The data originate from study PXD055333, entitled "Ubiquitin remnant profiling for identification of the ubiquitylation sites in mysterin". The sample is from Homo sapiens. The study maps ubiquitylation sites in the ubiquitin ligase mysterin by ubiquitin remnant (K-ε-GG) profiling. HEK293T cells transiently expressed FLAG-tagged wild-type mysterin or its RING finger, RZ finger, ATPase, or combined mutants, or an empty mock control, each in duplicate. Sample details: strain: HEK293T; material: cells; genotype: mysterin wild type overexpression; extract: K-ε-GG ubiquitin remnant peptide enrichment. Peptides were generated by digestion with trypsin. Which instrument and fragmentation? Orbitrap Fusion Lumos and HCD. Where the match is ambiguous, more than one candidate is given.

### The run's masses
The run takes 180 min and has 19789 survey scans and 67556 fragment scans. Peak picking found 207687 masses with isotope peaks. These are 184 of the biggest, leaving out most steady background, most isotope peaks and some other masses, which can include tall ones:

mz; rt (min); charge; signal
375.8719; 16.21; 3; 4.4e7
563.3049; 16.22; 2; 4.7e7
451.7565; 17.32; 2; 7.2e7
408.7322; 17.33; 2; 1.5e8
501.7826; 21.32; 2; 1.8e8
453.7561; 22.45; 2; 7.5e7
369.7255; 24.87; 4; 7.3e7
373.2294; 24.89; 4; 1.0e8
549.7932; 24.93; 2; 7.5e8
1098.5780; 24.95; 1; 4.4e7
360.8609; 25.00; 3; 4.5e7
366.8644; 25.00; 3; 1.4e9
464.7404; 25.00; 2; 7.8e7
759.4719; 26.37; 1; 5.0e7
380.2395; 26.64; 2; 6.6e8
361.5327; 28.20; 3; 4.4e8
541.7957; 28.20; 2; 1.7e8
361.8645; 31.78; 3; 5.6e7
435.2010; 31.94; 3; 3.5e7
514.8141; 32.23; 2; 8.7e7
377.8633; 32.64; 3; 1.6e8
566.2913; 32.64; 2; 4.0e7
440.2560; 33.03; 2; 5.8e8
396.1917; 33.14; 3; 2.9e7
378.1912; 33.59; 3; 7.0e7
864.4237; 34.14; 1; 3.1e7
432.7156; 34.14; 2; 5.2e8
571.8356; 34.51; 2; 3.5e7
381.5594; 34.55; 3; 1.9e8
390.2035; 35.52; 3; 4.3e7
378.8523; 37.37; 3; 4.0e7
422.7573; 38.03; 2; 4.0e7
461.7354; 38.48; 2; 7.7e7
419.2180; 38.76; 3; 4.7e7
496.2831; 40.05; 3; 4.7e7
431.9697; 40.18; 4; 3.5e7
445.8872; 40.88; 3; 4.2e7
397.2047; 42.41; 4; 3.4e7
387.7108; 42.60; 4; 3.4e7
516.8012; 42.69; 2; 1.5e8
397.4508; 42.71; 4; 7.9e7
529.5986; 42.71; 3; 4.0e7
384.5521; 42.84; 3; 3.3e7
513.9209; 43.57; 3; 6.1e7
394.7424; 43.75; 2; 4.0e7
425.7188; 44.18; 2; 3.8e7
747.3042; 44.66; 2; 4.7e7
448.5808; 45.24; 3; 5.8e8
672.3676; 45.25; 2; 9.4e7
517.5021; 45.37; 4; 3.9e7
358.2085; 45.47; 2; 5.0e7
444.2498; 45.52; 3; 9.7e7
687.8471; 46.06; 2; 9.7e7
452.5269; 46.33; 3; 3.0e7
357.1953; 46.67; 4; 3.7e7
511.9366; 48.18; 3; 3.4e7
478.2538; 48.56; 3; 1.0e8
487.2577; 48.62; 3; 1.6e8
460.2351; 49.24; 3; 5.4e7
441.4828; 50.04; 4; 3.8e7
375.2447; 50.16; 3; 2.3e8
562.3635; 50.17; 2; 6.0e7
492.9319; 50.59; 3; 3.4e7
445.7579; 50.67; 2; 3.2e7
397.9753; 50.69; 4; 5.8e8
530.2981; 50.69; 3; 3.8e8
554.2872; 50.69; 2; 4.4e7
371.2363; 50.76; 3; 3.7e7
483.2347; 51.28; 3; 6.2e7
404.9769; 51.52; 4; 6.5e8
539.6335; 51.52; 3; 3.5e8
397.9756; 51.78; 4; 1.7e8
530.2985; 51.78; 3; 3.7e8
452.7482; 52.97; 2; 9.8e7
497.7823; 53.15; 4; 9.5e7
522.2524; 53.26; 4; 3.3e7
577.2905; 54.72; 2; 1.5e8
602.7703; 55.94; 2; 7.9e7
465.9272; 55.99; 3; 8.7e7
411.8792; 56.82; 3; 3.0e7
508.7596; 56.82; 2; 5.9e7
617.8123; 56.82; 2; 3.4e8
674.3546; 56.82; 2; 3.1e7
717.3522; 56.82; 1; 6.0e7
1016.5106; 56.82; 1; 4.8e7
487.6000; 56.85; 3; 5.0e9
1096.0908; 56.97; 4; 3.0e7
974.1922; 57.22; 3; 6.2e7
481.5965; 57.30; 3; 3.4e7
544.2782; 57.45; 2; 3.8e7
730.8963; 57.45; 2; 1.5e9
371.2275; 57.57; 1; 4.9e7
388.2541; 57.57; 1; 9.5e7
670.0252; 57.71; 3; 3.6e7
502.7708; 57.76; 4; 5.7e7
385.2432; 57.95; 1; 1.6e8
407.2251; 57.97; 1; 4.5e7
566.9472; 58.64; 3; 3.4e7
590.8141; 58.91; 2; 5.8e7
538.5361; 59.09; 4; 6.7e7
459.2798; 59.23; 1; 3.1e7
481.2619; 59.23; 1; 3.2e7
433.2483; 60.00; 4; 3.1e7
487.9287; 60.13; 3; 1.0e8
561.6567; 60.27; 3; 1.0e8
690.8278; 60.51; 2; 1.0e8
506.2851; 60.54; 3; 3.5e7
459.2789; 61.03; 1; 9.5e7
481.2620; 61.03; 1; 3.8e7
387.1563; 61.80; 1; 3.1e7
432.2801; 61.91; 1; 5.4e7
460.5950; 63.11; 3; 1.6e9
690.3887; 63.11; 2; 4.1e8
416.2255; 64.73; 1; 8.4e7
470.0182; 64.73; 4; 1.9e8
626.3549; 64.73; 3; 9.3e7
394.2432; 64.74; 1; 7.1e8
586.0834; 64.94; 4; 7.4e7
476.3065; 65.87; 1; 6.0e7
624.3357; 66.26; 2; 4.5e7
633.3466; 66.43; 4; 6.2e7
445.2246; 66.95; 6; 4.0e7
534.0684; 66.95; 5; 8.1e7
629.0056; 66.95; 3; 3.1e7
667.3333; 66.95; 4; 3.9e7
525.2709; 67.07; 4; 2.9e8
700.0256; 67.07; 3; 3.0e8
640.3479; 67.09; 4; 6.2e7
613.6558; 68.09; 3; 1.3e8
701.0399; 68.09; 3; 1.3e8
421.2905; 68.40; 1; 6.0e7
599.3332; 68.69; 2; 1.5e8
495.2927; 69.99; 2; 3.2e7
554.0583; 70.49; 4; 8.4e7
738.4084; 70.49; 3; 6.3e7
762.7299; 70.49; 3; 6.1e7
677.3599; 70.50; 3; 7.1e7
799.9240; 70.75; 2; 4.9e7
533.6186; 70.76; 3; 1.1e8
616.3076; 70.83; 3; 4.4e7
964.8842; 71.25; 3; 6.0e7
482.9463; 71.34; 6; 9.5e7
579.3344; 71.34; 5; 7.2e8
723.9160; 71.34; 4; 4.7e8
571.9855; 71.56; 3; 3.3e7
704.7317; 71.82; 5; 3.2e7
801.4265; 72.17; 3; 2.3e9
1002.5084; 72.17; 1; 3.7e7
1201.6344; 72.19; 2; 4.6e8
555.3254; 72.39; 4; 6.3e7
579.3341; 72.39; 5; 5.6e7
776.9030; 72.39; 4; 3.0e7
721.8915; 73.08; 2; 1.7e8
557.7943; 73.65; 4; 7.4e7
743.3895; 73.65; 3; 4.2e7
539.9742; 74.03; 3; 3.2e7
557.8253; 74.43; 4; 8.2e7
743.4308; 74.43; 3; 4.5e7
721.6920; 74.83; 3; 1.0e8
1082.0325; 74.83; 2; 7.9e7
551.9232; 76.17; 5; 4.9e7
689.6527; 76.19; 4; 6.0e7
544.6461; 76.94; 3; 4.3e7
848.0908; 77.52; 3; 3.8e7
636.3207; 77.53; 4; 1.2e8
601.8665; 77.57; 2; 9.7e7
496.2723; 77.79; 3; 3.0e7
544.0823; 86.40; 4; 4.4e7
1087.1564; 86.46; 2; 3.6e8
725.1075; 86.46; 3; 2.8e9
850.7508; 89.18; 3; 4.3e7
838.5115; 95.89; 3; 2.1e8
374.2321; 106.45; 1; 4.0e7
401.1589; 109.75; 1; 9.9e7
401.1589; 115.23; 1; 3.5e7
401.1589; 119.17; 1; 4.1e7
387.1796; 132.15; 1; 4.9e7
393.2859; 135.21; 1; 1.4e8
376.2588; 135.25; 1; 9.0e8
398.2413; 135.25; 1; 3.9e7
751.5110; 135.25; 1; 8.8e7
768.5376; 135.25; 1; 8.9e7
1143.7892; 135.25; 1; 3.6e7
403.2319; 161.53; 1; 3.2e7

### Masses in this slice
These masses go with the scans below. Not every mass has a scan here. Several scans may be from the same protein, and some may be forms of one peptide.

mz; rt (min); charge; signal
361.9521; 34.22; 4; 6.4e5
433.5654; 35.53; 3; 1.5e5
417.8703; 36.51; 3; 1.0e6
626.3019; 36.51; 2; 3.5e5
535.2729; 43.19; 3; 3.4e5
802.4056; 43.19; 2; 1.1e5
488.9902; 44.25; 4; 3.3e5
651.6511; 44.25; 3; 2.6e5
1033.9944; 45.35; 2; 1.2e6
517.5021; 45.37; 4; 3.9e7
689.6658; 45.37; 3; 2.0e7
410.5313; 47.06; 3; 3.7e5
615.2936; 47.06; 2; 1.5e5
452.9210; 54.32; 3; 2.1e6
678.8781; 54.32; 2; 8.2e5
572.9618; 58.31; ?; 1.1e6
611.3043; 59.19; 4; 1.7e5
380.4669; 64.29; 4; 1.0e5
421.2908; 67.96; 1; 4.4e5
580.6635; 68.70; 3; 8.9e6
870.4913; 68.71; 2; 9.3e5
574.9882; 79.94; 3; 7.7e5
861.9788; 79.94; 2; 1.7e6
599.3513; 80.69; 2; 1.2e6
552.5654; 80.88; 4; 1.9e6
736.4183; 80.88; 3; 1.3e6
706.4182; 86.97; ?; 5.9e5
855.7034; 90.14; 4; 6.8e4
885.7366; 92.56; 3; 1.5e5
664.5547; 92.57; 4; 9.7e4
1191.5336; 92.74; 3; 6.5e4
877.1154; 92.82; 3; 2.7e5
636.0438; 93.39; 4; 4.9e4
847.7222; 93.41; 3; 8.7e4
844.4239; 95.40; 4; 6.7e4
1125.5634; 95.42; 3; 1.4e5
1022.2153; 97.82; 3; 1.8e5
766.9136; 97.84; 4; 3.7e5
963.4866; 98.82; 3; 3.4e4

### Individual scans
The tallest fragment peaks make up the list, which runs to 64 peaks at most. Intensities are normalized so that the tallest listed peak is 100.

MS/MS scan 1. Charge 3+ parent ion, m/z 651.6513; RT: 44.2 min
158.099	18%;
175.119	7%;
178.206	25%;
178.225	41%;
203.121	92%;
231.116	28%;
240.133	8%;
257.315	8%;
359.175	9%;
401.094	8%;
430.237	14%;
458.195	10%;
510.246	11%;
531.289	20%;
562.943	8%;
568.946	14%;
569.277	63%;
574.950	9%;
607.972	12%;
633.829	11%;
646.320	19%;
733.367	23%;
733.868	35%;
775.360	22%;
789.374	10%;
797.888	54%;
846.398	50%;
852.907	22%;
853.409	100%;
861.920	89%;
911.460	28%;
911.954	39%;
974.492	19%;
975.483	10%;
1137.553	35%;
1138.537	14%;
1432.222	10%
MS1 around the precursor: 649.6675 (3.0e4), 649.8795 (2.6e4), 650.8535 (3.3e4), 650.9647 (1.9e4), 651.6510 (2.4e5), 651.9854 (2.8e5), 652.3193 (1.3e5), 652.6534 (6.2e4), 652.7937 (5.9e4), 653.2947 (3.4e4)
Best candidate: MVQEAEKYKAEDEVQR
Assignment confidence: 0.99
Other candidates: n/a
Source protein: Heat shock 70 kDa protein 1A (HSPA1A, P0DMV8)
Peak annotations:
175.119: y1
203.121: a2
231.116: b2
359.175: b3
531.289: y4
569.277: y9(2+)
574.950: y14(3+)
607.972: y15(3+)
646.320: y5
733.367: y12(2+)
733.868: y12(2+) 13C
775.360: y6
789.374: y13-NH3(2+)
797.888: y13(2+)
846.398: y7
852.907: y14-H2O(2+)
853.409: y14-NH3(2+)
861.920: y14(2+)
911.460: y15(2+)
911.954: y15(2+) 13C
974.492: y8
1137.553: y9

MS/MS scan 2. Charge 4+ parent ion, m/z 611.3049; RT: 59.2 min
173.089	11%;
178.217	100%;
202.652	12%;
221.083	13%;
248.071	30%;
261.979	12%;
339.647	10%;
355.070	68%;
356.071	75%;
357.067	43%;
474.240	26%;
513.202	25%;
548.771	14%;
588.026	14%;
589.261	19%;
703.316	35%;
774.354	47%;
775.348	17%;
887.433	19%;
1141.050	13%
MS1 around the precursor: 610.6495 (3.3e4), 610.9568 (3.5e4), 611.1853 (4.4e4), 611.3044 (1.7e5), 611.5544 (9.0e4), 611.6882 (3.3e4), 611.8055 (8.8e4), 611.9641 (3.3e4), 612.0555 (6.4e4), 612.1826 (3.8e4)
Best candidate: SC[+57.0215]VGVFQHGK[+114.0429]VEIIANDQGNR
Assignment confidence: 0.90
Other candidates: n/a
Source protein: Heat shock 70 kDa protein 1A (HSPA1A, P0DMV8) (or a close relative)
Peak annotations:
248.071: b2
474.240: y4
589.261: y5
703.316: y6
774.354: y7
887.433: y8

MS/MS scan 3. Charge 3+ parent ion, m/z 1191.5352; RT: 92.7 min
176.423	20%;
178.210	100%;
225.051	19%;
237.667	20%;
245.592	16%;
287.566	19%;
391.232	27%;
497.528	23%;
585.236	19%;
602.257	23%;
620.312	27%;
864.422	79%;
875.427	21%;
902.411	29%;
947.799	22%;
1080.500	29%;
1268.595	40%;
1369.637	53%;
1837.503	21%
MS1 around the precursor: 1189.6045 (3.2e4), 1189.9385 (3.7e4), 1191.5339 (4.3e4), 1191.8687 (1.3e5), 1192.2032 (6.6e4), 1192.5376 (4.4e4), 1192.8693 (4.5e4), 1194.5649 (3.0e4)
Best candidate: GADPFK[+114.0429]GDPFQNDPFAEQQTTSTDPFGGDPFK
Assignment confidence: 0.60
Other candidates: n/a
Source protein: Epidermal growth factor receptor substrate 15-like 1 (EPS15L1, Q9UBC2), if the peptide is right
Peak annotations:
391.232: y3
620.312: y6
864.422: y8
902.411: b8
1080.500: y10
1268.595: y12
1369.637: y13

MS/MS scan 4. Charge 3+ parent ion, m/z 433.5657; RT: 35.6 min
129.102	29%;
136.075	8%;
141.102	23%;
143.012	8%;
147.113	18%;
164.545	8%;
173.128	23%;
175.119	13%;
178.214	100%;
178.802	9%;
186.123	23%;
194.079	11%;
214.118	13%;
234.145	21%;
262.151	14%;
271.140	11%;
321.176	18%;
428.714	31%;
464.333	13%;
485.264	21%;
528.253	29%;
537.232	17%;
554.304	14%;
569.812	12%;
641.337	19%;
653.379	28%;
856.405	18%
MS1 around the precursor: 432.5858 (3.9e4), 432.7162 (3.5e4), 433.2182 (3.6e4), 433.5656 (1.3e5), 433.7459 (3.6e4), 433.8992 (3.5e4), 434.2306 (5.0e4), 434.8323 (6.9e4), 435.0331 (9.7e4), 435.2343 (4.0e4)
Best candidate: SK[+114.0429]LSQLHESR
Assignment confidence: 0.99
Other candidates: n/a
Source protein: Epidermal growth factor receptor substrate 15-like 1 (EPS15L1, Q9UBC2)
Peak annotations:
175.119: y1
262.151: y2
321.176: y5(2+)
428.714: y7(2+)
485.264: y8(2+)
528.253: y4
641.337: y5

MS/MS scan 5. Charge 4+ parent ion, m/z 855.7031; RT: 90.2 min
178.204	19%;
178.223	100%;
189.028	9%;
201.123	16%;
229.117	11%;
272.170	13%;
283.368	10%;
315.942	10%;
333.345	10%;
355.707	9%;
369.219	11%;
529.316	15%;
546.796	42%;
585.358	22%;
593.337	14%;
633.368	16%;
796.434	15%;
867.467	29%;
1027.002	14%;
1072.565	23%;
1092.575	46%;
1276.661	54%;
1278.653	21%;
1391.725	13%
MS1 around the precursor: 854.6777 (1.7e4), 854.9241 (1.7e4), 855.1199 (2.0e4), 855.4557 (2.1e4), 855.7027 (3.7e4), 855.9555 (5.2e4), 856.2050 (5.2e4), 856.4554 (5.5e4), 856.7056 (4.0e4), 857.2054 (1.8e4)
Best candidate: DIVHKPGPIVLTVAK[+114.0429]C[+57.0215]WDPSPQAYFTLPR
Assignment confidence: 0.90
Other candidates: n/a
Source protein: Segment polarity protein dishevelled homolog DVL-2 (DVL2, O14641)
Peak annotations:
201.123: a2
229.117: b2
272.170: y2
546.796: y9(2+)
585.358: b11(2+)
593.337: b5
633.368: y5
796.434: y6
867.467: y7
1072.565: b18(2+)
1092.575: y9
1276.661: y11

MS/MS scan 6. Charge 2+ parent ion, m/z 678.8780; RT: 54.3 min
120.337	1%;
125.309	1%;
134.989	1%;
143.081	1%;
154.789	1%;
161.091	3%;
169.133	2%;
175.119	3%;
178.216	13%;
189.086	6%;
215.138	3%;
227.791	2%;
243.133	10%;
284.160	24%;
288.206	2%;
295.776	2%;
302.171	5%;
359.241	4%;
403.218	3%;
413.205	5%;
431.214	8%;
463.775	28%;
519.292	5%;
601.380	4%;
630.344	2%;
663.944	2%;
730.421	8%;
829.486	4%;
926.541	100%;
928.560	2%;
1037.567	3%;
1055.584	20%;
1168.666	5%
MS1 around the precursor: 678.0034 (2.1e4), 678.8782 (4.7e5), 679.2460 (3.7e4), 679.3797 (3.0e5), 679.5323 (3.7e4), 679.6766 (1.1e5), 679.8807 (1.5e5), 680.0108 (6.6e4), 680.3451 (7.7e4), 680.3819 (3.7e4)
Best candidate: STLEPVEK[+114.0429]ALR
Assignment confidence: 0.99
Other candidates: n/a
Source protein: Heat shock 70 kDa protein 1A (HSPA1A, P0DMV8) (or a close relative)
Peak annotations:
161.091: a2
175.119: y1
189.086: b2
215.138: int. TL
243.133: int. LE
284.160: b3-H2O
288.206: y2
302.171: b3
359.241: y3
403.218: a4
413.205: b4-H2O
431.214: b4
463.775: y7(2+)
519.292: y8-H2O(2+)
601.380: y4
730.421: y5
829.486: y6
926.541: y7
1037.567: y8-H2O
1055.584: y8
1168.666: y9

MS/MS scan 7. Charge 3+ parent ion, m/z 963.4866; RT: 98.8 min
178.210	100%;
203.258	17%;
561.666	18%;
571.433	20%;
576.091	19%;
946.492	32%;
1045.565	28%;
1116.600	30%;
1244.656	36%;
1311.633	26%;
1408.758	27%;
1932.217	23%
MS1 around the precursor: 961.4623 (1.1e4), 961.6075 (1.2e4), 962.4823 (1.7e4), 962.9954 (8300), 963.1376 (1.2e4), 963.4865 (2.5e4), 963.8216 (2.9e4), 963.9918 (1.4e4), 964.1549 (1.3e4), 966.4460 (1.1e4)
Best candidate: DLNK[+114.0429]SINPDEAVAYGAAVQAAILMGDK
Assignment confidence: 0.60
Other candidates: n/a
Source protein: Heat shock 70 kDa protein 1A (HSPA1A, P0DMV8) (or a close relative), if the peptide is right
Peak annotations:
946.492: y9
1045.565: y10
1116.600: y11
1244.656: y13

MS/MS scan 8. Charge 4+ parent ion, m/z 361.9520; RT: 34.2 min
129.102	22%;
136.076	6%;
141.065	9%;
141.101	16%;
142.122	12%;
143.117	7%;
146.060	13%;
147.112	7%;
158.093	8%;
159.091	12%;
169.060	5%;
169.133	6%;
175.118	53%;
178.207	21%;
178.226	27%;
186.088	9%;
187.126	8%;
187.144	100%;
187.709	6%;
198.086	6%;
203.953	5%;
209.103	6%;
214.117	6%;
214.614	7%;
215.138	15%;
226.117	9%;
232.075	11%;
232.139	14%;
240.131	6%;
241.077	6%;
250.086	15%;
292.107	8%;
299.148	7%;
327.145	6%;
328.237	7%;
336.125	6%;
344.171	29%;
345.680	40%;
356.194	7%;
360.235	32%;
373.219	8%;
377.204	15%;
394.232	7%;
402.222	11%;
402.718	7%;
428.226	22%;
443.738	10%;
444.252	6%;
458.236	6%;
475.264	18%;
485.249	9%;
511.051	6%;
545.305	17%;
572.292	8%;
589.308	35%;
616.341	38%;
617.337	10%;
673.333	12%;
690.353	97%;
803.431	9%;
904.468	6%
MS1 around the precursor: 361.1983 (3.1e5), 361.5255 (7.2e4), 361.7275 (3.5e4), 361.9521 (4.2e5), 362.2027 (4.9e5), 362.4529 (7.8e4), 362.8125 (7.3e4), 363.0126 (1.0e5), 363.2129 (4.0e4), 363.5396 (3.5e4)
Best candidate: ANK[+114.0429]ITITNDKGR
Assignment confidence: 0.99
Other candidates: n/a
Source protein: Heat shock 70 kDa protein 1A (HSPA1A, P0DMV8) (or a close relative)
Peak annotations:
158.093: a2
159.091: y4(3+)
169.060: b2-NH3
175.118: y1
186.088: b2
187.144: int. IT-CO
214.614: b3(2+)
215.138: int. IT
232.139: y2
345.680: y6(2+)
360.235: y3
402.222: y7(2+)
428.226: b3
443.738: y8-H2O(2+)
458.236: y4-NH3
475.264: y4
589.308: y5
673.333: y6-NH3
690.353: y6
803.431: y7
904.468: y8

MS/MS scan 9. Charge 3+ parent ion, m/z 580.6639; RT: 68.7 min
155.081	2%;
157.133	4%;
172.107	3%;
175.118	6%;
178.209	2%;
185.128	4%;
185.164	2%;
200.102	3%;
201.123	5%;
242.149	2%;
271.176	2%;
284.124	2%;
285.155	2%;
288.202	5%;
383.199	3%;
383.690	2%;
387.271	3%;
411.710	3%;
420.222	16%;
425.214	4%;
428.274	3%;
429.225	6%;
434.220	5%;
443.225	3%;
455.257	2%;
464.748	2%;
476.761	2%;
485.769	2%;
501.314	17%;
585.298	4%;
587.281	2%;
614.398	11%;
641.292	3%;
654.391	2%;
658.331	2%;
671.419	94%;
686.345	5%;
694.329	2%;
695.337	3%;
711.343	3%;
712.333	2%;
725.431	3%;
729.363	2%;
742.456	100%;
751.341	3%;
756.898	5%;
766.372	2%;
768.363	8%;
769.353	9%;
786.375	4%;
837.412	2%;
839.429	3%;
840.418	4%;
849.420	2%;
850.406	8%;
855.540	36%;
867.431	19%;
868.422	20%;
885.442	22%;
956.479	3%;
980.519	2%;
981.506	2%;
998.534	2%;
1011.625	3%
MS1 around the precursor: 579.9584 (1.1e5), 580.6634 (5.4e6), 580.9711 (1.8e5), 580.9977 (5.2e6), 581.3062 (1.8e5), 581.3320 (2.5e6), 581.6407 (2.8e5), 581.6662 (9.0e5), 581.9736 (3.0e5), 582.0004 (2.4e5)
Best candidate: QATK[+114.0429]DAGVIAGLNVLR
Assignment confidence: 0.99
Other candidates: n/a
Source protein: Heat shock 70 kDa protein 1A (HSPA1A, P0DMV8) (or a close relative)
Peak annotations:
157.133: int. IA-CO
172.107: a2
175.118: y1
185.128: int. IA
200.102: b2
242.149: int. IAG
271.176: y2-NH3
284.124: b3-NH3
285.155: int. GLN
288.202: y2
387.271: y3
428.274: y8(2+)
434.220: b8-H2O(2+)
443.225: b8(2+)
501.314: y4
614.398: y5
641.292: b5-NH3
654.391: y6-NH3
671.419: y6
711.343: b6-H2O
725.431: y7-NH3
742.456: y7
768.363: b7-H2O
769.353: b7-NH3
786.375: b7
855.540: y8
867.431: b8-H2O
868.422: b8-NH3
885.442: b8
980.519: b9-H2O
981.506: b9-NH3
998.534: b9
1011.625: y10

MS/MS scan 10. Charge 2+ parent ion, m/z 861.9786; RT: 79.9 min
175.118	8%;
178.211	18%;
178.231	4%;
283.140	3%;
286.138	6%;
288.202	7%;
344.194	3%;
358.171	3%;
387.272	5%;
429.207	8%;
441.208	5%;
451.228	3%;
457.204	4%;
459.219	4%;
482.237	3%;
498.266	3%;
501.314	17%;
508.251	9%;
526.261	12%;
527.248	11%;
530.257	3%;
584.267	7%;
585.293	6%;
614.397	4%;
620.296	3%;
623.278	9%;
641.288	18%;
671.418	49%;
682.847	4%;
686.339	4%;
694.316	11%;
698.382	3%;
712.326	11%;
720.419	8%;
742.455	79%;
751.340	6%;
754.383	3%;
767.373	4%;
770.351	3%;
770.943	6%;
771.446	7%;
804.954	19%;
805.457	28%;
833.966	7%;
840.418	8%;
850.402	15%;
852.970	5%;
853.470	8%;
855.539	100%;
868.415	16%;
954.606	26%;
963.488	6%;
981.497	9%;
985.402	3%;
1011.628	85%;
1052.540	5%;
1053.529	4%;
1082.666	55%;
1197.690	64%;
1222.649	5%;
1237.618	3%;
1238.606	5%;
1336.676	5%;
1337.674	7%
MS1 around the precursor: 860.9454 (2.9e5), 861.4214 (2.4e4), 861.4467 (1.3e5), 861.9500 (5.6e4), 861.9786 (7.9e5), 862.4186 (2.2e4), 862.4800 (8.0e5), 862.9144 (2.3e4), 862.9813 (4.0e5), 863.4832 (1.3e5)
Against scan 9, this peptide measures about 17.03 Da lighter. The peaks in common include scan 9's y2, y3, y4, y5, y6, y7, y8 and y10. Shifted by that mass: that scan's b8 to 868.415, b9 to 981.497.
Best candidate: [-17.0265]-QATK[+114.0429]DAGVIAGLNVLR
Assignment confidence: 0.99
Other candidates: n/a
Source protein: Heat shock 70 kDa protein 1A (HSPA1A, P0DMV8) (or a close relative)
Peak annotations:
175.118: y1
288.202: y2
344.194: int. TK[+114.0429]
358.171: int. K[+114.0429]D
387.272: y3
429.207: int. K[+114.0429]DA
441.208: int. TK[+114.0429]D-H2O
459.219: int. TK[+114.0429]D
498.266: a4
501.314: y4
508.251: b4-H2O
526.261: b4
530.257: int. ATK[+114.0429]D
614.397: y5
623.278: b5-H2O
641.288: b5
671.418: y6
694.316: b6-H2O
712.326: b6
720.419: y13(2+)
742.455: y7
751.340: b7-H2O
770.943: y14(2+)
771.446: y14(2+) 13C
840.418: a8
850.402: b8-H2O
852.970: precursor-H2O(2+)
853.470: precursor-NH3(2+)
855.539: y8
868.415: b8
954.606: y9
963.488: b9-H2O
981.497: b9
1011.628: y10
1052.540: b10
1082.666: y11
1197.690: y12
1222.649: b12
1336.676: b13
1337.674: b13 13C

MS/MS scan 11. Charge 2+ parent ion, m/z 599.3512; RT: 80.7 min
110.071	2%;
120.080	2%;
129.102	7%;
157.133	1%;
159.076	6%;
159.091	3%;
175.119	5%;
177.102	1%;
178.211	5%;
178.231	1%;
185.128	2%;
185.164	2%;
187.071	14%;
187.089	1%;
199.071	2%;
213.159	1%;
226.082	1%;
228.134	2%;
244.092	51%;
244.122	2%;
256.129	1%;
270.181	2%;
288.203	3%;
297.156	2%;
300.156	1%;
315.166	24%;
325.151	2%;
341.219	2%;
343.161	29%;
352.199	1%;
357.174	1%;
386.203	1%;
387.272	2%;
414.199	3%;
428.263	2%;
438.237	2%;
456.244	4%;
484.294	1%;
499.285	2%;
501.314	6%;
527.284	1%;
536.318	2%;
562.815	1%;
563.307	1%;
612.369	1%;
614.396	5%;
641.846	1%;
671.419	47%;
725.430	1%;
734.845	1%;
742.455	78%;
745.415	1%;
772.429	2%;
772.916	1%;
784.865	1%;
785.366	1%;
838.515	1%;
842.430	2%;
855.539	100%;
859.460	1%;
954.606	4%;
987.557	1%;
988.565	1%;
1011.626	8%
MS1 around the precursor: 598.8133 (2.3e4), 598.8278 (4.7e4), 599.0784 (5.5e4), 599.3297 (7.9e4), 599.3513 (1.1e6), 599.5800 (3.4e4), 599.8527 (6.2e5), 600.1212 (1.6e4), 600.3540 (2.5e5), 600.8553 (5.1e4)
Compared with scan 9, the neutral mass is about 542.28 Da lighter. Recurring here: that scan's y2, y3, y4, y5, y6, y7, y8 and y10. Moved by the same mass: scan 9's b7 to 244.092 (b3 here), b8 to 343.161 (b4 here), b9 to 456.244 (b5 here).
Best candidate: DAGVIAGLNVLR
Assignment confidence: 0.99
Other candidates: n/a
Source protein: Heat shock 70 kDa protein 1A (HSPA1A, P0DMV8) (or a close relative)
Peak annotations:
157.133: int. IA-CO
159.076: a2
175.119: y1
185.128: int. IA
185.164: int. VI-CO
187.071: b2
213.159: int. VI
226.082: b3-H2O
228.134: int. LN
244.092: b3
270.181: int. GVI
288.203: y2
315.166: a4
325.151: b4-H2O
341.219: int. AGVI
343.161: b4
387.272: y3
438.237: b5-H2O
456.244: b5
499.285: a6
501.314: y4
527.284: b6
614.396: y5
671.419: y6
725.430: y7-NH3
742.455: y7
838.515: y8-NH3
855.539: y8
954.606: y9
1011.626: y10

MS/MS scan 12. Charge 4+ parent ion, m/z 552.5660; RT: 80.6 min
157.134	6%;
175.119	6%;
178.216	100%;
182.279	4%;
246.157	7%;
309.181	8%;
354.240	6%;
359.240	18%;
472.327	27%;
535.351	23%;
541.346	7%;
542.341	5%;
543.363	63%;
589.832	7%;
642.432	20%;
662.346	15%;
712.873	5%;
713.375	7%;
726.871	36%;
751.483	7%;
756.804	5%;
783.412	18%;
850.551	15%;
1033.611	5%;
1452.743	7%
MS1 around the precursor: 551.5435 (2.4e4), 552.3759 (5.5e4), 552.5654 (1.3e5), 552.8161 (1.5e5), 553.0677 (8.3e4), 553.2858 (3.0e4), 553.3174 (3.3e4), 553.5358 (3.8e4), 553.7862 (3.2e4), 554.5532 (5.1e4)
Best candidate: KGK[+114.0429]LPIVNEDDELVAIIAR
Assignment confidence: 0.50
Other candidates: K[+114.0429]GKLPIVNEDDELVAIIAR, probability 0.45
Source protein: Inosine-5'-monophosphate dehydrogenase 2 (IMPDH2, P12268)
Peak annotations (top candidate):
175.119: y1
246.157: y2
359.240: y3
472.327: y4
541.346: b4
543.363: y5
642.432: y6
662.346: b11(2+)
726.871: b12(2+)
751.483: b6
783.412: b13(2+)
850.551: b7
1452.743: b12

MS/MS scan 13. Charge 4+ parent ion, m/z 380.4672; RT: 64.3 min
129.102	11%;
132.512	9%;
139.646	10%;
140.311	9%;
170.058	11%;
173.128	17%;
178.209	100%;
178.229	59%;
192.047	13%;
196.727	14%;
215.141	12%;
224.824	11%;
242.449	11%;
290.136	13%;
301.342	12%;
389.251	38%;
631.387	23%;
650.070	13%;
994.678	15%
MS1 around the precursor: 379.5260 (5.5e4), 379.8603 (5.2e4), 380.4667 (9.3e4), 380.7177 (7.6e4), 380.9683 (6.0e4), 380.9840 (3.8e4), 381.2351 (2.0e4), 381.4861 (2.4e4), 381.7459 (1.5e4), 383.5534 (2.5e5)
Best candidate: unassigned

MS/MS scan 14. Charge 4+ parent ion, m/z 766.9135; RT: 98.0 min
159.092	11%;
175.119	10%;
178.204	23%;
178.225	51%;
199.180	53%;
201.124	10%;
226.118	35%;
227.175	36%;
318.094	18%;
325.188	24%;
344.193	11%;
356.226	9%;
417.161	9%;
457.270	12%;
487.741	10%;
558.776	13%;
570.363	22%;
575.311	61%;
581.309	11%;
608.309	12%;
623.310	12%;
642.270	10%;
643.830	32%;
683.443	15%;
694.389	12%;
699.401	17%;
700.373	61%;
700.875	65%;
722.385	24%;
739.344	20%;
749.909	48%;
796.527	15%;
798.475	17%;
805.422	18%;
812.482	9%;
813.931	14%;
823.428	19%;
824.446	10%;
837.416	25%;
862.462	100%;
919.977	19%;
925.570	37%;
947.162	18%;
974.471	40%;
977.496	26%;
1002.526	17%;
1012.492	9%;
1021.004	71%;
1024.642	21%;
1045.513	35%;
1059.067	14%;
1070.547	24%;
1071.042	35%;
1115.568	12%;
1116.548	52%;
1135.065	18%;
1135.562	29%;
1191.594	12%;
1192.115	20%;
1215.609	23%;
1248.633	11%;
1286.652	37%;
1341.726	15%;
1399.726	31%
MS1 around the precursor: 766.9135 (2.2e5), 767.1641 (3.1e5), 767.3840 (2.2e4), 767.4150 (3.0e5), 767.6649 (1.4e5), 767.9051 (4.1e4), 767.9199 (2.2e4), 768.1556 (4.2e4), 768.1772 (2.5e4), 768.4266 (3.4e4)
Best candidate: ILTK[+114.0429]LLEVSDDPQVLAVAAHDVGEYVR
Assignment confidence: 0.99
Other candidates: n/a
Source protein: V-type proton ATPase subunit H (ATP6V1H, Q9UI12)
Peak annotations:
175.119: y1
199.180: a2
226.118: int. PQ
227.175: b2
318.094: int. SDD
325.188: int. PQV
344.193: int. TK[+114.0429]
417.161: int. VSDD
487.741: y8(2+)
558.776: y10(2+)
570.363: b4
575.311: y16(3+)
608.309: y11(2+)
623.310: y5
643.830: y12(2+)
683.443: b5
700.373: y13(2+)
700.875: y13(2+) 13C
722.385: y6
749.909: y14(2+)
796.527: b6
805.422: y15-NH3(2+)
813.931: y15(2+)
824.446: b14-H2O(2+)
837.416: y7
862.462: y16(2+)
919.977: y17(2+)
925.570: b7
974.471: y8
977.496: y18(2+)
1012.492: y19-NH3(2+)
1021.004: y19(2+)
1024.642: b8
1045.513: y9
1070.547: y20(2+)
1071.042: y20(2+) 13C
1116.548: y10
1135.065: y21(2+)
1135.562: y21(2+) 13C
1191.594: y22(2+)
1215.609: y11
1286.652: y12
1341.726: b11
1399.726: y13

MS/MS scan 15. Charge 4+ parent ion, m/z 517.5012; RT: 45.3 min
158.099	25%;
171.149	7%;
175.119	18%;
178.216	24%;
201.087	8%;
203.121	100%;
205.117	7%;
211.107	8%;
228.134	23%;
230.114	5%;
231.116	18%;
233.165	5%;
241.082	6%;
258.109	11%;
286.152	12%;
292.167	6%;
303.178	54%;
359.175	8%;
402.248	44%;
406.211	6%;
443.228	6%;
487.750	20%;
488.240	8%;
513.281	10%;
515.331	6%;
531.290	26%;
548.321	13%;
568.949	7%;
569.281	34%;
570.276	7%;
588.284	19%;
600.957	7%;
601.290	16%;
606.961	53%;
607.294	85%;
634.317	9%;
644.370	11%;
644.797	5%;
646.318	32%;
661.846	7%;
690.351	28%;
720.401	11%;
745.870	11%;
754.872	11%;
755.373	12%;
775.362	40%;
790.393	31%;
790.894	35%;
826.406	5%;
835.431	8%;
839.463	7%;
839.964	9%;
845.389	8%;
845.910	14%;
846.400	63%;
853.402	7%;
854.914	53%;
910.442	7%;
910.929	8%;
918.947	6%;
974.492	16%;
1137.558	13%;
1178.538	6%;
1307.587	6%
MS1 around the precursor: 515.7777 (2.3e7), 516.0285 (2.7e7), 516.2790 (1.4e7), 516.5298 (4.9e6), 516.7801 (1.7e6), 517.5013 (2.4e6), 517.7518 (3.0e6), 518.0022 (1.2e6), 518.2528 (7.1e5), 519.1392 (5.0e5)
Relative to scan 1, the neutral mass is about 114.04 Da heavier. The peaks in common include scan 1's y1, y4, y5, y6, y7, y8, y9 and y9(2+). Moved by the same mass, divided by the ion's charge: that scan's y12(2+) to 790.393, y13(2+) to 854.914, y14(2+) to 918.947.
Best candidate: MVQEAEK[+114.0429]YKAEDEVQR
Assignment confidence: 0.99
Other candidates: n/a
Source protein: Heat shock 70 kDa protein 1A (HSPA1A, P0DMV8)
Peak annotations:
175.119: y1
201.087: int. EA
203.121: a2
228.134: int. VQ
230.114: int. QE-CO
231.116: b2
258.109: int. QE
286.152: y2-NH3
292.167: int. YK
303.178: y2
359.175: b3
402.248: y3
406.211: int. K[+114.0429]Y
443.228: int. AEK[+114.0429]
487.750: y8(2+)
513.281: y4-H2O
531.290: y4
569.281: y9(2+)
570.276: y13(3+)
646.318: y5
690.351: y10(2+)
745.870: y11-H2O(2+)
754.872: y11(2+)
755.373: y11(2+) 13C
775.362: y6
790.393: y12(2+)
790.894: y12(2+) 13C
845.910: y13-H2O(2+)
846.400: y7
854.914: y13(2+)
918.947: y14(2+)
974.492: y8
1137.558: y9

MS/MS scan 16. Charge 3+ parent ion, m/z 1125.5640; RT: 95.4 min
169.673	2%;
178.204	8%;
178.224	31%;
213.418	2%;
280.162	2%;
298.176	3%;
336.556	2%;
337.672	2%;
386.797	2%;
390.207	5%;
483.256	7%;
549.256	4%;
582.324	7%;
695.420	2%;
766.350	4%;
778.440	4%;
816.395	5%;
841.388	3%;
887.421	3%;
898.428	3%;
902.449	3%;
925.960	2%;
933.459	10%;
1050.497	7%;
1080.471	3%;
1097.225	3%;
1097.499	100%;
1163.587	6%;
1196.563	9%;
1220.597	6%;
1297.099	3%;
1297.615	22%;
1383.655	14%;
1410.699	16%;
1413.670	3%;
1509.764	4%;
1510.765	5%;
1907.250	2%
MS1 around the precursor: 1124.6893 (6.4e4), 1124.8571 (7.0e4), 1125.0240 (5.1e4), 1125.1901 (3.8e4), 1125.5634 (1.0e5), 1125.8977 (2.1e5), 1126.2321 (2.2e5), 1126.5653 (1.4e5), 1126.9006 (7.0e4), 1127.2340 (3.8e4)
Best candidate: MK[+114.0429]EIAEAYLGYPVTNAVITVPAYFNDSQR
Assignment confidence: 0.90
Other candidates: n/a
Source protein: Heat shock 70 kDa protein 1A (HSPA1A, P0DMV8)
Peak annotations:
298.176: int. PVT
390.207: y3
483.256: int. PVTNA
549.256: y9(2+)
582.324: int. PVTNAV
766.350: y6
816.395: b6
887.421: b7
933.459: b16(2+)
1050.497: b8
1080.471: y9-NH3
1097.499: y9
1163.587: b9
1196.563: y10
1220.597: b10
1297.615: y11
1383.655: b11
1410.699: y12
1509.764: y13
1510.765: y13 13C

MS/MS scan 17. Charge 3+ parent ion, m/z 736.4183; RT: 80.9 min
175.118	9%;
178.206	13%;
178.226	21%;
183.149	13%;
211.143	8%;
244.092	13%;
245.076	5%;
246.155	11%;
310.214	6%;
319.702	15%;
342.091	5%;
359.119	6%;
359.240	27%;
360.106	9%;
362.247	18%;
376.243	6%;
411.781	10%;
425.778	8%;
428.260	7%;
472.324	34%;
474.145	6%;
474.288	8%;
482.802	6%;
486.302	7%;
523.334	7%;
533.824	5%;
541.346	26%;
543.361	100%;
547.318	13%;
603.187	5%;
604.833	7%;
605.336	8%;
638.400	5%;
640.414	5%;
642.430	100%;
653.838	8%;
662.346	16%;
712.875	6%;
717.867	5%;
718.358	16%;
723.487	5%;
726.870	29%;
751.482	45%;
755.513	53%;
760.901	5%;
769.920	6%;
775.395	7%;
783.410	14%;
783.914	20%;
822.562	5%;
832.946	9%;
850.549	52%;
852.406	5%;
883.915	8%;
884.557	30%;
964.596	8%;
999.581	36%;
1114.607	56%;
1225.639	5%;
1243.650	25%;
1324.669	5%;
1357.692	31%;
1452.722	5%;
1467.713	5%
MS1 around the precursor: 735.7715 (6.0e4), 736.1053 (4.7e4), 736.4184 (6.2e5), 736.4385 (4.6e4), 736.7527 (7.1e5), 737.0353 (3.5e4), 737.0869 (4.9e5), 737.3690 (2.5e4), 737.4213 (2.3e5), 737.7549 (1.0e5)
Best candidate: K[+114.0429]GKLPIVNEDDELVAIIAR
Assignment confidence: 0.80
Other candidates: KGK[+114.0429]LPIVNEDDELVAIIAR, probability 0.15
Source protein: Inosine-5'-monophosphate dehydrogenase 2 (IMPDH2, P12268)
Peak annotations (top candidate):
175.118: y1
183.149: int. LP-CO
211.143: int. LP
244.092: int. NE
245.076: int. ED
246.155: y2
310.214: int. PIV
319.702: b5(2+)
359.119: int. NED
359.240: y3
376.243: b6(2+)
425.778: b7(2+)
428.260: b3
472.324: y4
474.145: int. NEDD
474.288: b8-NH3(2+)
482.802: b8(2+)
523.334: b4-H2O
541.346: b4
543.361: y5
547.318: b9(2+)
604.833: b10(2+)
605.336: b10(2+) 13C
638.400: b5
642.430: y6
653.838: b11-NH3(2+)
662.346: b11(2+)
717.867: b12-H2O(2+)
718.358: b12-NH3(2+)
723.487: a6
726.870: b12(2+)
751.482: b6
755.513: y7
783.410: b13(2+)
783.914: b13(2+) 13C
832.946: b14(2+)
850.549: b7
884.557: y8
964.596: b8
999.581: y9
1114.607: y10
1225.639: y11-H2O
1243.650: y11
1357.692: y12
1452.722: b12

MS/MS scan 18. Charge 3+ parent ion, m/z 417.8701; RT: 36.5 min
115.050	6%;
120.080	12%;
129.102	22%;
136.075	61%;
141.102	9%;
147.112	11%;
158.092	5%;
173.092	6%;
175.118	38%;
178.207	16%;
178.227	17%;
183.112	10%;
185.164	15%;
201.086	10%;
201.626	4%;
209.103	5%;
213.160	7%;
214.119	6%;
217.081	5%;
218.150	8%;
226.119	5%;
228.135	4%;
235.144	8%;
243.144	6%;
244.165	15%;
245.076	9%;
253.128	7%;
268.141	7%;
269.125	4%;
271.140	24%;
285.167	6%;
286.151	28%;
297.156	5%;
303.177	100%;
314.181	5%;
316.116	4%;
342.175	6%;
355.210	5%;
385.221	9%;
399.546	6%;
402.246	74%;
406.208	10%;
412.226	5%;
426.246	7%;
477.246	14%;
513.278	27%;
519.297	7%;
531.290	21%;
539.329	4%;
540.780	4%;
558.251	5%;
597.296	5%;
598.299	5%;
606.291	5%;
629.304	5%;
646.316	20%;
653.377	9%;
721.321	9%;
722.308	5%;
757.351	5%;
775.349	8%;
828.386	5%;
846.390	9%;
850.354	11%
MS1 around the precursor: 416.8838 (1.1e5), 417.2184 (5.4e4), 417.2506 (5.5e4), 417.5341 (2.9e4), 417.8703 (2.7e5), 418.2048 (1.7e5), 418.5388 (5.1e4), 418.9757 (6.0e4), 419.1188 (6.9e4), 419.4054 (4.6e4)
Compared with scan 15, this peptide measures about 815.39 Da lighter. Recurring here: that scan's y1, y2, y3, y4, y5, y6 and y7.
Best candidate: YK[+114.0429]AEDEVQR
Assignment confidence: 0.98
Other candidates: n/a
Source protein: Heat shock 70 kDa protein 1A (HSPA1A, P0DMV8) (or a close relative)
Peak annotations:
136.075: Y immonium
158.092: y1-NH3
173.092: int. AE-CO
175.118: y1
201.086: int. AE
201.626: y3(2+)
217.081: int. ED-CO
228.135: int. VQ
245.076: int. ED
285.167: y2-H2O
286.151: y2-NH3
303.177: y2
314.181: int. K[+114.0429]A
316.116: int. AED
385.221: y3-NH3
402.246: y3
406.208: b2
477.246: b3
513.278: y4-H2O
531.290: y4
558.251: int. K[+114.0429]AED
606.291: b4
646.316: y5
721.321: b5
757.351: y6-H2O
775.349: y6
828.386: y7-H2O
846.390: y7
850.354: b6

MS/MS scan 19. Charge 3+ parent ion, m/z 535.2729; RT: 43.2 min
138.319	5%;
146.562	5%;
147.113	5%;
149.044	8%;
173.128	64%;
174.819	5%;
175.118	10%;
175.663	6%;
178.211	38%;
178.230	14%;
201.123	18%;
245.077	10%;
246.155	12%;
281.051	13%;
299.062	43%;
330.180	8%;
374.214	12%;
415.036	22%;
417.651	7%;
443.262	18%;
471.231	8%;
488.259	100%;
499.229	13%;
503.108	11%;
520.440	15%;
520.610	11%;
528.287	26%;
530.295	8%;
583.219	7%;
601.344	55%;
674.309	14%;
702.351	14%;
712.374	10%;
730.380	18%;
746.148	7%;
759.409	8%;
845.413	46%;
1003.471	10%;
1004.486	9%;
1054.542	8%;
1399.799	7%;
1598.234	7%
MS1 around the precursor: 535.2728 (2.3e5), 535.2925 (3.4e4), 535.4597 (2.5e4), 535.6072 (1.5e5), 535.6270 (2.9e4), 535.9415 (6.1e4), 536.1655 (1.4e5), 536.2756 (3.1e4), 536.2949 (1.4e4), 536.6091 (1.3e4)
Best candidate: SLK[+114.0429]STQDEINQAR
Assignment confidence: 0.99
Other candidates: n/a
Source protein: Epidermal growth factor receptor substrate 15-like 1 (EPS15L1, Q9UBC2)
Peak annotations:
173.128: a2
175.118: y1
201.123: b2
245.077: int. DE
246.155: y2
330.180: int. K[+114.0429]S
374.214: y3
443.262: b3
471.231: y4-NH3
488.259: y4
530.295: b4
601.344: y5
702.351: y11(2+)
712.374: y6-H2O
730.380: y6
759.409: b6
845.413: y7
1003.471: b8

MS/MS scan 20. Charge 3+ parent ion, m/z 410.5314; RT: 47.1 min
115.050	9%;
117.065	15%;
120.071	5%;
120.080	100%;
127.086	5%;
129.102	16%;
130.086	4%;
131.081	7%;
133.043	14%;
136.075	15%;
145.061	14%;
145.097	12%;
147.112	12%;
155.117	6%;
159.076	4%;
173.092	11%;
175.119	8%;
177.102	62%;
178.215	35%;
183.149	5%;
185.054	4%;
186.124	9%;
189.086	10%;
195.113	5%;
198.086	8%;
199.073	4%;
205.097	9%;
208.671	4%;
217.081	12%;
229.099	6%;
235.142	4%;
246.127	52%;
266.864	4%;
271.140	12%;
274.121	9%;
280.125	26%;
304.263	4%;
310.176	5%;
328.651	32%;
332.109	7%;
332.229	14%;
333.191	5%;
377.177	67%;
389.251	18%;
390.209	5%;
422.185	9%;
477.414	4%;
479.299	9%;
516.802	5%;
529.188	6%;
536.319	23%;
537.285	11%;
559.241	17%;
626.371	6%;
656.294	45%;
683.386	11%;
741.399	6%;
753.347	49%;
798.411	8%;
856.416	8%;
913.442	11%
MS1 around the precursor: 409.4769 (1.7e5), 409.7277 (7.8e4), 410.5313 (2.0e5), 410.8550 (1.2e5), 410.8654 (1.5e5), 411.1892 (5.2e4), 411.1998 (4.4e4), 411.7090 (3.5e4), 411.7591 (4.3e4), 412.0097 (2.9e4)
Best candidate: GSATDDFFK[+114.0429]K
Assignment confidence: 0.99
Other candidates: n/a
Source protein: Epidermal growth factor receptor substrate 15-like 1 (EPS15L1, Q9UBC2)
Peak annotations:
117.065: a2
120.080: F immonium
129.102: y1-H2O
130.086: y1-NH3
145.061: b2
147.112: y1
198.086: b3-H2O
332.109: int. TDD
389.251: y2
529.188: b6-H2O
536.319: y3
537.285: int. FFK[+114.0429]
683.386: y4
798.411: y5
913.442: y6

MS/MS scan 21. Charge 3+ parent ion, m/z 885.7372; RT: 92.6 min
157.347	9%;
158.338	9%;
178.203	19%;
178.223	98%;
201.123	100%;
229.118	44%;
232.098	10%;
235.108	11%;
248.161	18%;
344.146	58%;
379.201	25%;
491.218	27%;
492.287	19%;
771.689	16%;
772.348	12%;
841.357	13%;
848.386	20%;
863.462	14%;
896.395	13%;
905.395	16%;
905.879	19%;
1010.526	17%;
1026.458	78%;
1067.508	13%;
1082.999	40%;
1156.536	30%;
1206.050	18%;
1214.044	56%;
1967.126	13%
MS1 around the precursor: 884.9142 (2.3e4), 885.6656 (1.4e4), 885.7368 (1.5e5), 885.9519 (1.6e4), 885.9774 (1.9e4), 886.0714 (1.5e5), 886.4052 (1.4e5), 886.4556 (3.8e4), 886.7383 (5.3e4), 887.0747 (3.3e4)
Best candidate: DIDFLK[+114.0429]EEEHDC[+57.0215]FLEEIMTK
Assignment confidence: 0.99
Other candidates: n/a
Source protein: Inosine-5'-monophosphate dehydrogenase 2 (IMPDH2, P12268)
Peak annotations:
201.123: a2
229.118: b2
248.161: y2
344.146: b3
379.201: y3
491.218: b4
492.287: y4
863.462: y7
896.395: y14-H2O(2+)
905.395: y14(2+)
1010.526: y8
1026.458: y15(2+)
1082.999: y16(2+)
1156.536: y17(2+)
1214.044: y18(2+)

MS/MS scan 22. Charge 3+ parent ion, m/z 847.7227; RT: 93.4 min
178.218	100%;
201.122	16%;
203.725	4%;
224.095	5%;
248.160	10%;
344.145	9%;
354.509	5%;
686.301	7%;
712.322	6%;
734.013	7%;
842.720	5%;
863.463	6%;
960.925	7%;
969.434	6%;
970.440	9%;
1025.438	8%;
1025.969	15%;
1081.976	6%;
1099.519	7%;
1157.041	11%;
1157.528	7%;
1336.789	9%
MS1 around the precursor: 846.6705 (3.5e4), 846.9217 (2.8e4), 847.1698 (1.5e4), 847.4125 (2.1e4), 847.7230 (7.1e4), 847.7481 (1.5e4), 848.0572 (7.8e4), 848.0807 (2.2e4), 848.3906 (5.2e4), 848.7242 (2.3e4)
Against scan 21, this peptide measures about 114.04 Da lighter. Shared peaks include that scan's b3, y2 and y7. Shifted by that mass, divided by the ion's charge: that scan's y15(2+) to 969.434, y16(2+) to 1025.969, y17(2+) to 1099.519, y18(2+) to 1157.041.
Best candidate: DIDFLKEEEHDC[+57.0215]FLEEIMTK
Assignment confidence: 0.99
Other candidates: n/a
Source protein: Inosine-5'-monophosphate dehydrogenase 2 (IMPDH2, P12268)
Peak annotations:
201.122: a2
248.160: y2
344.145: b3
686.301: b11(2+)
863.463: y7
960.925: b15(2+)
969.434: y15(2+)
1025.438: b16(2+)
1025.969: y16(2+)
1081.976: b17(2+)
1099.519: y17(2+)
1157.041: y18(2+)

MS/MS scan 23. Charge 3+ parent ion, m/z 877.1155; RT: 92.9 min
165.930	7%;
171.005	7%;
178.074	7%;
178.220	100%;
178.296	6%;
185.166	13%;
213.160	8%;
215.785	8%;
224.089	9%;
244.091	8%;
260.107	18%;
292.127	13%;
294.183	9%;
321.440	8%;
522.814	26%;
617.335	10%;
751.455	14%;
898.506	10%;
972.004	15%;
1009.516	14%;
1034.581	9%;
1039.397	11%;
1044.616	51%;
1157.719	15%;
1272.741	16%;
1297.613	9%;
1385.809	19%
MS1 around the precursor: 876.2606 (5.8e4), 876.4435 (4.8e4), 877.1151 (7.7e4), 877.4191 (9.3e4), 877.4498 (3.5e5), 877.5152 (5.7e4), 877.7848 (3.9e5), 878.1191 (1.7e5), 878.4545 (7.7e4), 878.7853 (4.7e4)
Best candidate: MQDTSVSFGYQLDLPK[+114.0429]ANLLFK
Assignment confidence: 0.90
Other candidates: n/a
Source protein: Mitochondrial import receptor subunit TOM40 homolog (TOMM40, O96008)
Peak annotations:
260.107: b2
294.183: y2
522.814: y8(2+)
1044.616: y8
1157.719: y9
1272.741: y10
1385.809: y11

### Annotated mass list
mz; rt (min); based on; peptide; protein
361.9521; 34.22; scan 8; ANK[+114.0429]ITITNDKGR; HSPA1A (or a close relative)
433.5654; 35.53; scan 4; SK[+114.0429]LSQLHESR; EPS15L1
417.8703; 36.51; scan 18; YK[+114.0429]AEDEVQR; HSPA1A (or a close relative)
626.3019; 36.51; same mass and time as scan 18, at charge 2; YK[+114.0429]AEDEVQR; HSPA1A (or a close relative)
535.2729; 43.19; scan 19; SLK[+114.0429]STQDEINQAR; EPS15L1
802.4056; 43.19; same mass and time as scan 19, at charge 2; SLK[+114.0429]STQDEINQAR; EPS15L1
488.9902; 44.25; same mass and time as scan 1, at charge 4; MVQEAEKYKAEDEVQR; HSPA1A
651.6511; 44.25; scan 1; MVQEAEKYKAEDEVQR; HSPA1A
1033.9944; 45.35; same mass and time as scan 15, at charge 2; MVQEAEK[+114.0429]YKAEDEVQR; HSPA1A
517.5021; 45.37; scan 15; MVQEAEK[+114.0429]YKAEDEVQR; HSPA1A
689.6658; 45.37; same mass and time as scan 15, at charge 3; MVQEAEK[+114.0429]YKAEDEVQR; HSPA1A
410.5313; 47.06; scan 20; GSATDDFFK[+114.0429]K; EPS15L1
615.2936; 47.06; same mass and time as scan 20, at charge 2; GSATDDFFK[+114.0429]K; EPS15L1
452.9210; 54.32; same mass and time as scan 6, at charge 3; STLEPVEK[+114.0429]ALR; HSPA1A (or a close relative)
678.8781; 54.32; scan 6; STLEPVEK[+114.0429]ALR; HSPA1A (or a close relative)
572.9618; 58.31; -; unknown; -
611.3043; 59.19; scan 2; SC[+57.0215]VGVFQHGK[+114.0429]VEIIANDQGNR; HSPA1A (or a close relative)
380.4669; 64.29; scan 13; unknown; -
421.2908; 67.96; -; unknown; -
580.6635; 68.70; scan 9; QATK[+114.0429]DAGVIAGLNVLR; HSPA1A (or a close relative)
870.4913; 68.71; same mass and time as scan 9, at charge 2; QATK[+114.0429]DAGVIAGLNVLR; HSPA1A (or a close relative)
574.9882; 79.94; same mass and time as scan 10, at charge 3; [-17.0265]-QATK[+114.0429]DAGVIAGLNVLR; HSPA1A (or a close relative)
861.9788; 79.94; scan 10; [-17.0265]-QATK[+114.0429]DAGVIAGLNVLR; HSPA1A (or a close relative)
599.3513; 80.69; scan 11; DAGVIAGLNVLR; HSPA1A (or a close relative)
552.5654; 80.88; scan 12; KGK[+114.0429]LPIVNEDDELVAIIAR (site uncertain); IMPDH2
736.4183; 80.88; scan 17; K[+114.0429]GKLPIVNEDDELVAIIAR (site uncertain); IMPDH2
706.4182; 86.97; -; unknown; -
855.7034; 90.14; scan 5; DIVHKPGPIVLTVAK[+114.0429]C[+57.0215]WDPSPQAYFTLPR; DVL2
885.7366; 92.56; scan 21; DIDFLK[+114.0429]EEEHDC[+57.0215]FLEEIMTK; IMPDH2
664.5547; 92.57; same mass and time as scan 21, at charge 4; DIDFLK[+114.0429]EEEHDC[+57.0215]FLEEIMTK; IMPDH2
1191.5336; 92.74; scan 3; GADPFK[+114.0429]GDPFQNDPFAEQQTTSTDPFGGDPFK (uncertain); EPS15L1, if the peptide is right
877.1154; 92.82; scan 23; MQDTSVSFGYQLDLPK[+114.0429]ANLLFK; TOMM40
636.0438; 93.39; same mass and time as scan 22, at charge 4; DIDFLKEEEHDC[+57.0215]FLEEIMTK; IMPDH2
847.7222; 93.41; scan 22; DIDFLKEEEHDC[+57.0215]FLEEIMTK; IMPDH2
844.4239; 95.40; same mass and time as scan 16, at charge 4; MK[+114.0429]EIAEAYLGYPVTNAVITVPAYFNDSQR; HSPA1A
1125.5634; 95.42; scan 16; MK[+114.0429]EIAEAYLGYPVTNAVITVPAYFNDSQR; HSPA1A
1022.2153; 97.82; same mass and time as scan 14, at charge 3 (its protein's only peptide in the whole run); ILTK[+114.0429]LLEVSDDPQVLAVAAHDVGEYVR; ATP6V1H (rests on one peptide)
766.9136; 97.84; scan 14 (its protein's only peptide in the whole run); ILTK[+114.0429]LLEVSDDPQVLAVAAHDVGEYVR; ATP6V1H (rests on one peptide)
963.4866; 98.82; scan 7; DLNK[+114.0429]SINPDEAVAYGAAVQAAILMGDK (uncertain); HSPA1A (or a close relative), if the peptide is right

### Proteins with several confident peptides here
- Scans 1, 2, 6, 8, 9, 10, 11, 15, 16 and 18: 8 peptides of Heat shock 70 kDa protein 1A (HSPA1A, P0DMV8). These scans cover residues 16-36, 127-171, 312-322, 498-509 and 518-533 of its 641 residues. 6 of the peptides could also come from a close relative. Scan 7 may belong here too.
- Scans 4, 19 and 20: 3 peptides of Epidermal growth factor receptor substrate 15-like 1 (EPS15L1, Q9UBC2). These scans cover residues 532-554 and 671-680 of its 864 residues. Scan 3 may belong here too.
- Scans 12, 17, 21 and 22: 2 peptides of Inosine-5'-monophosphate dehydrogenase 2 (IMPDH2, P12268). These scans cover residues 162-181 and 206-224 of its 514 residues.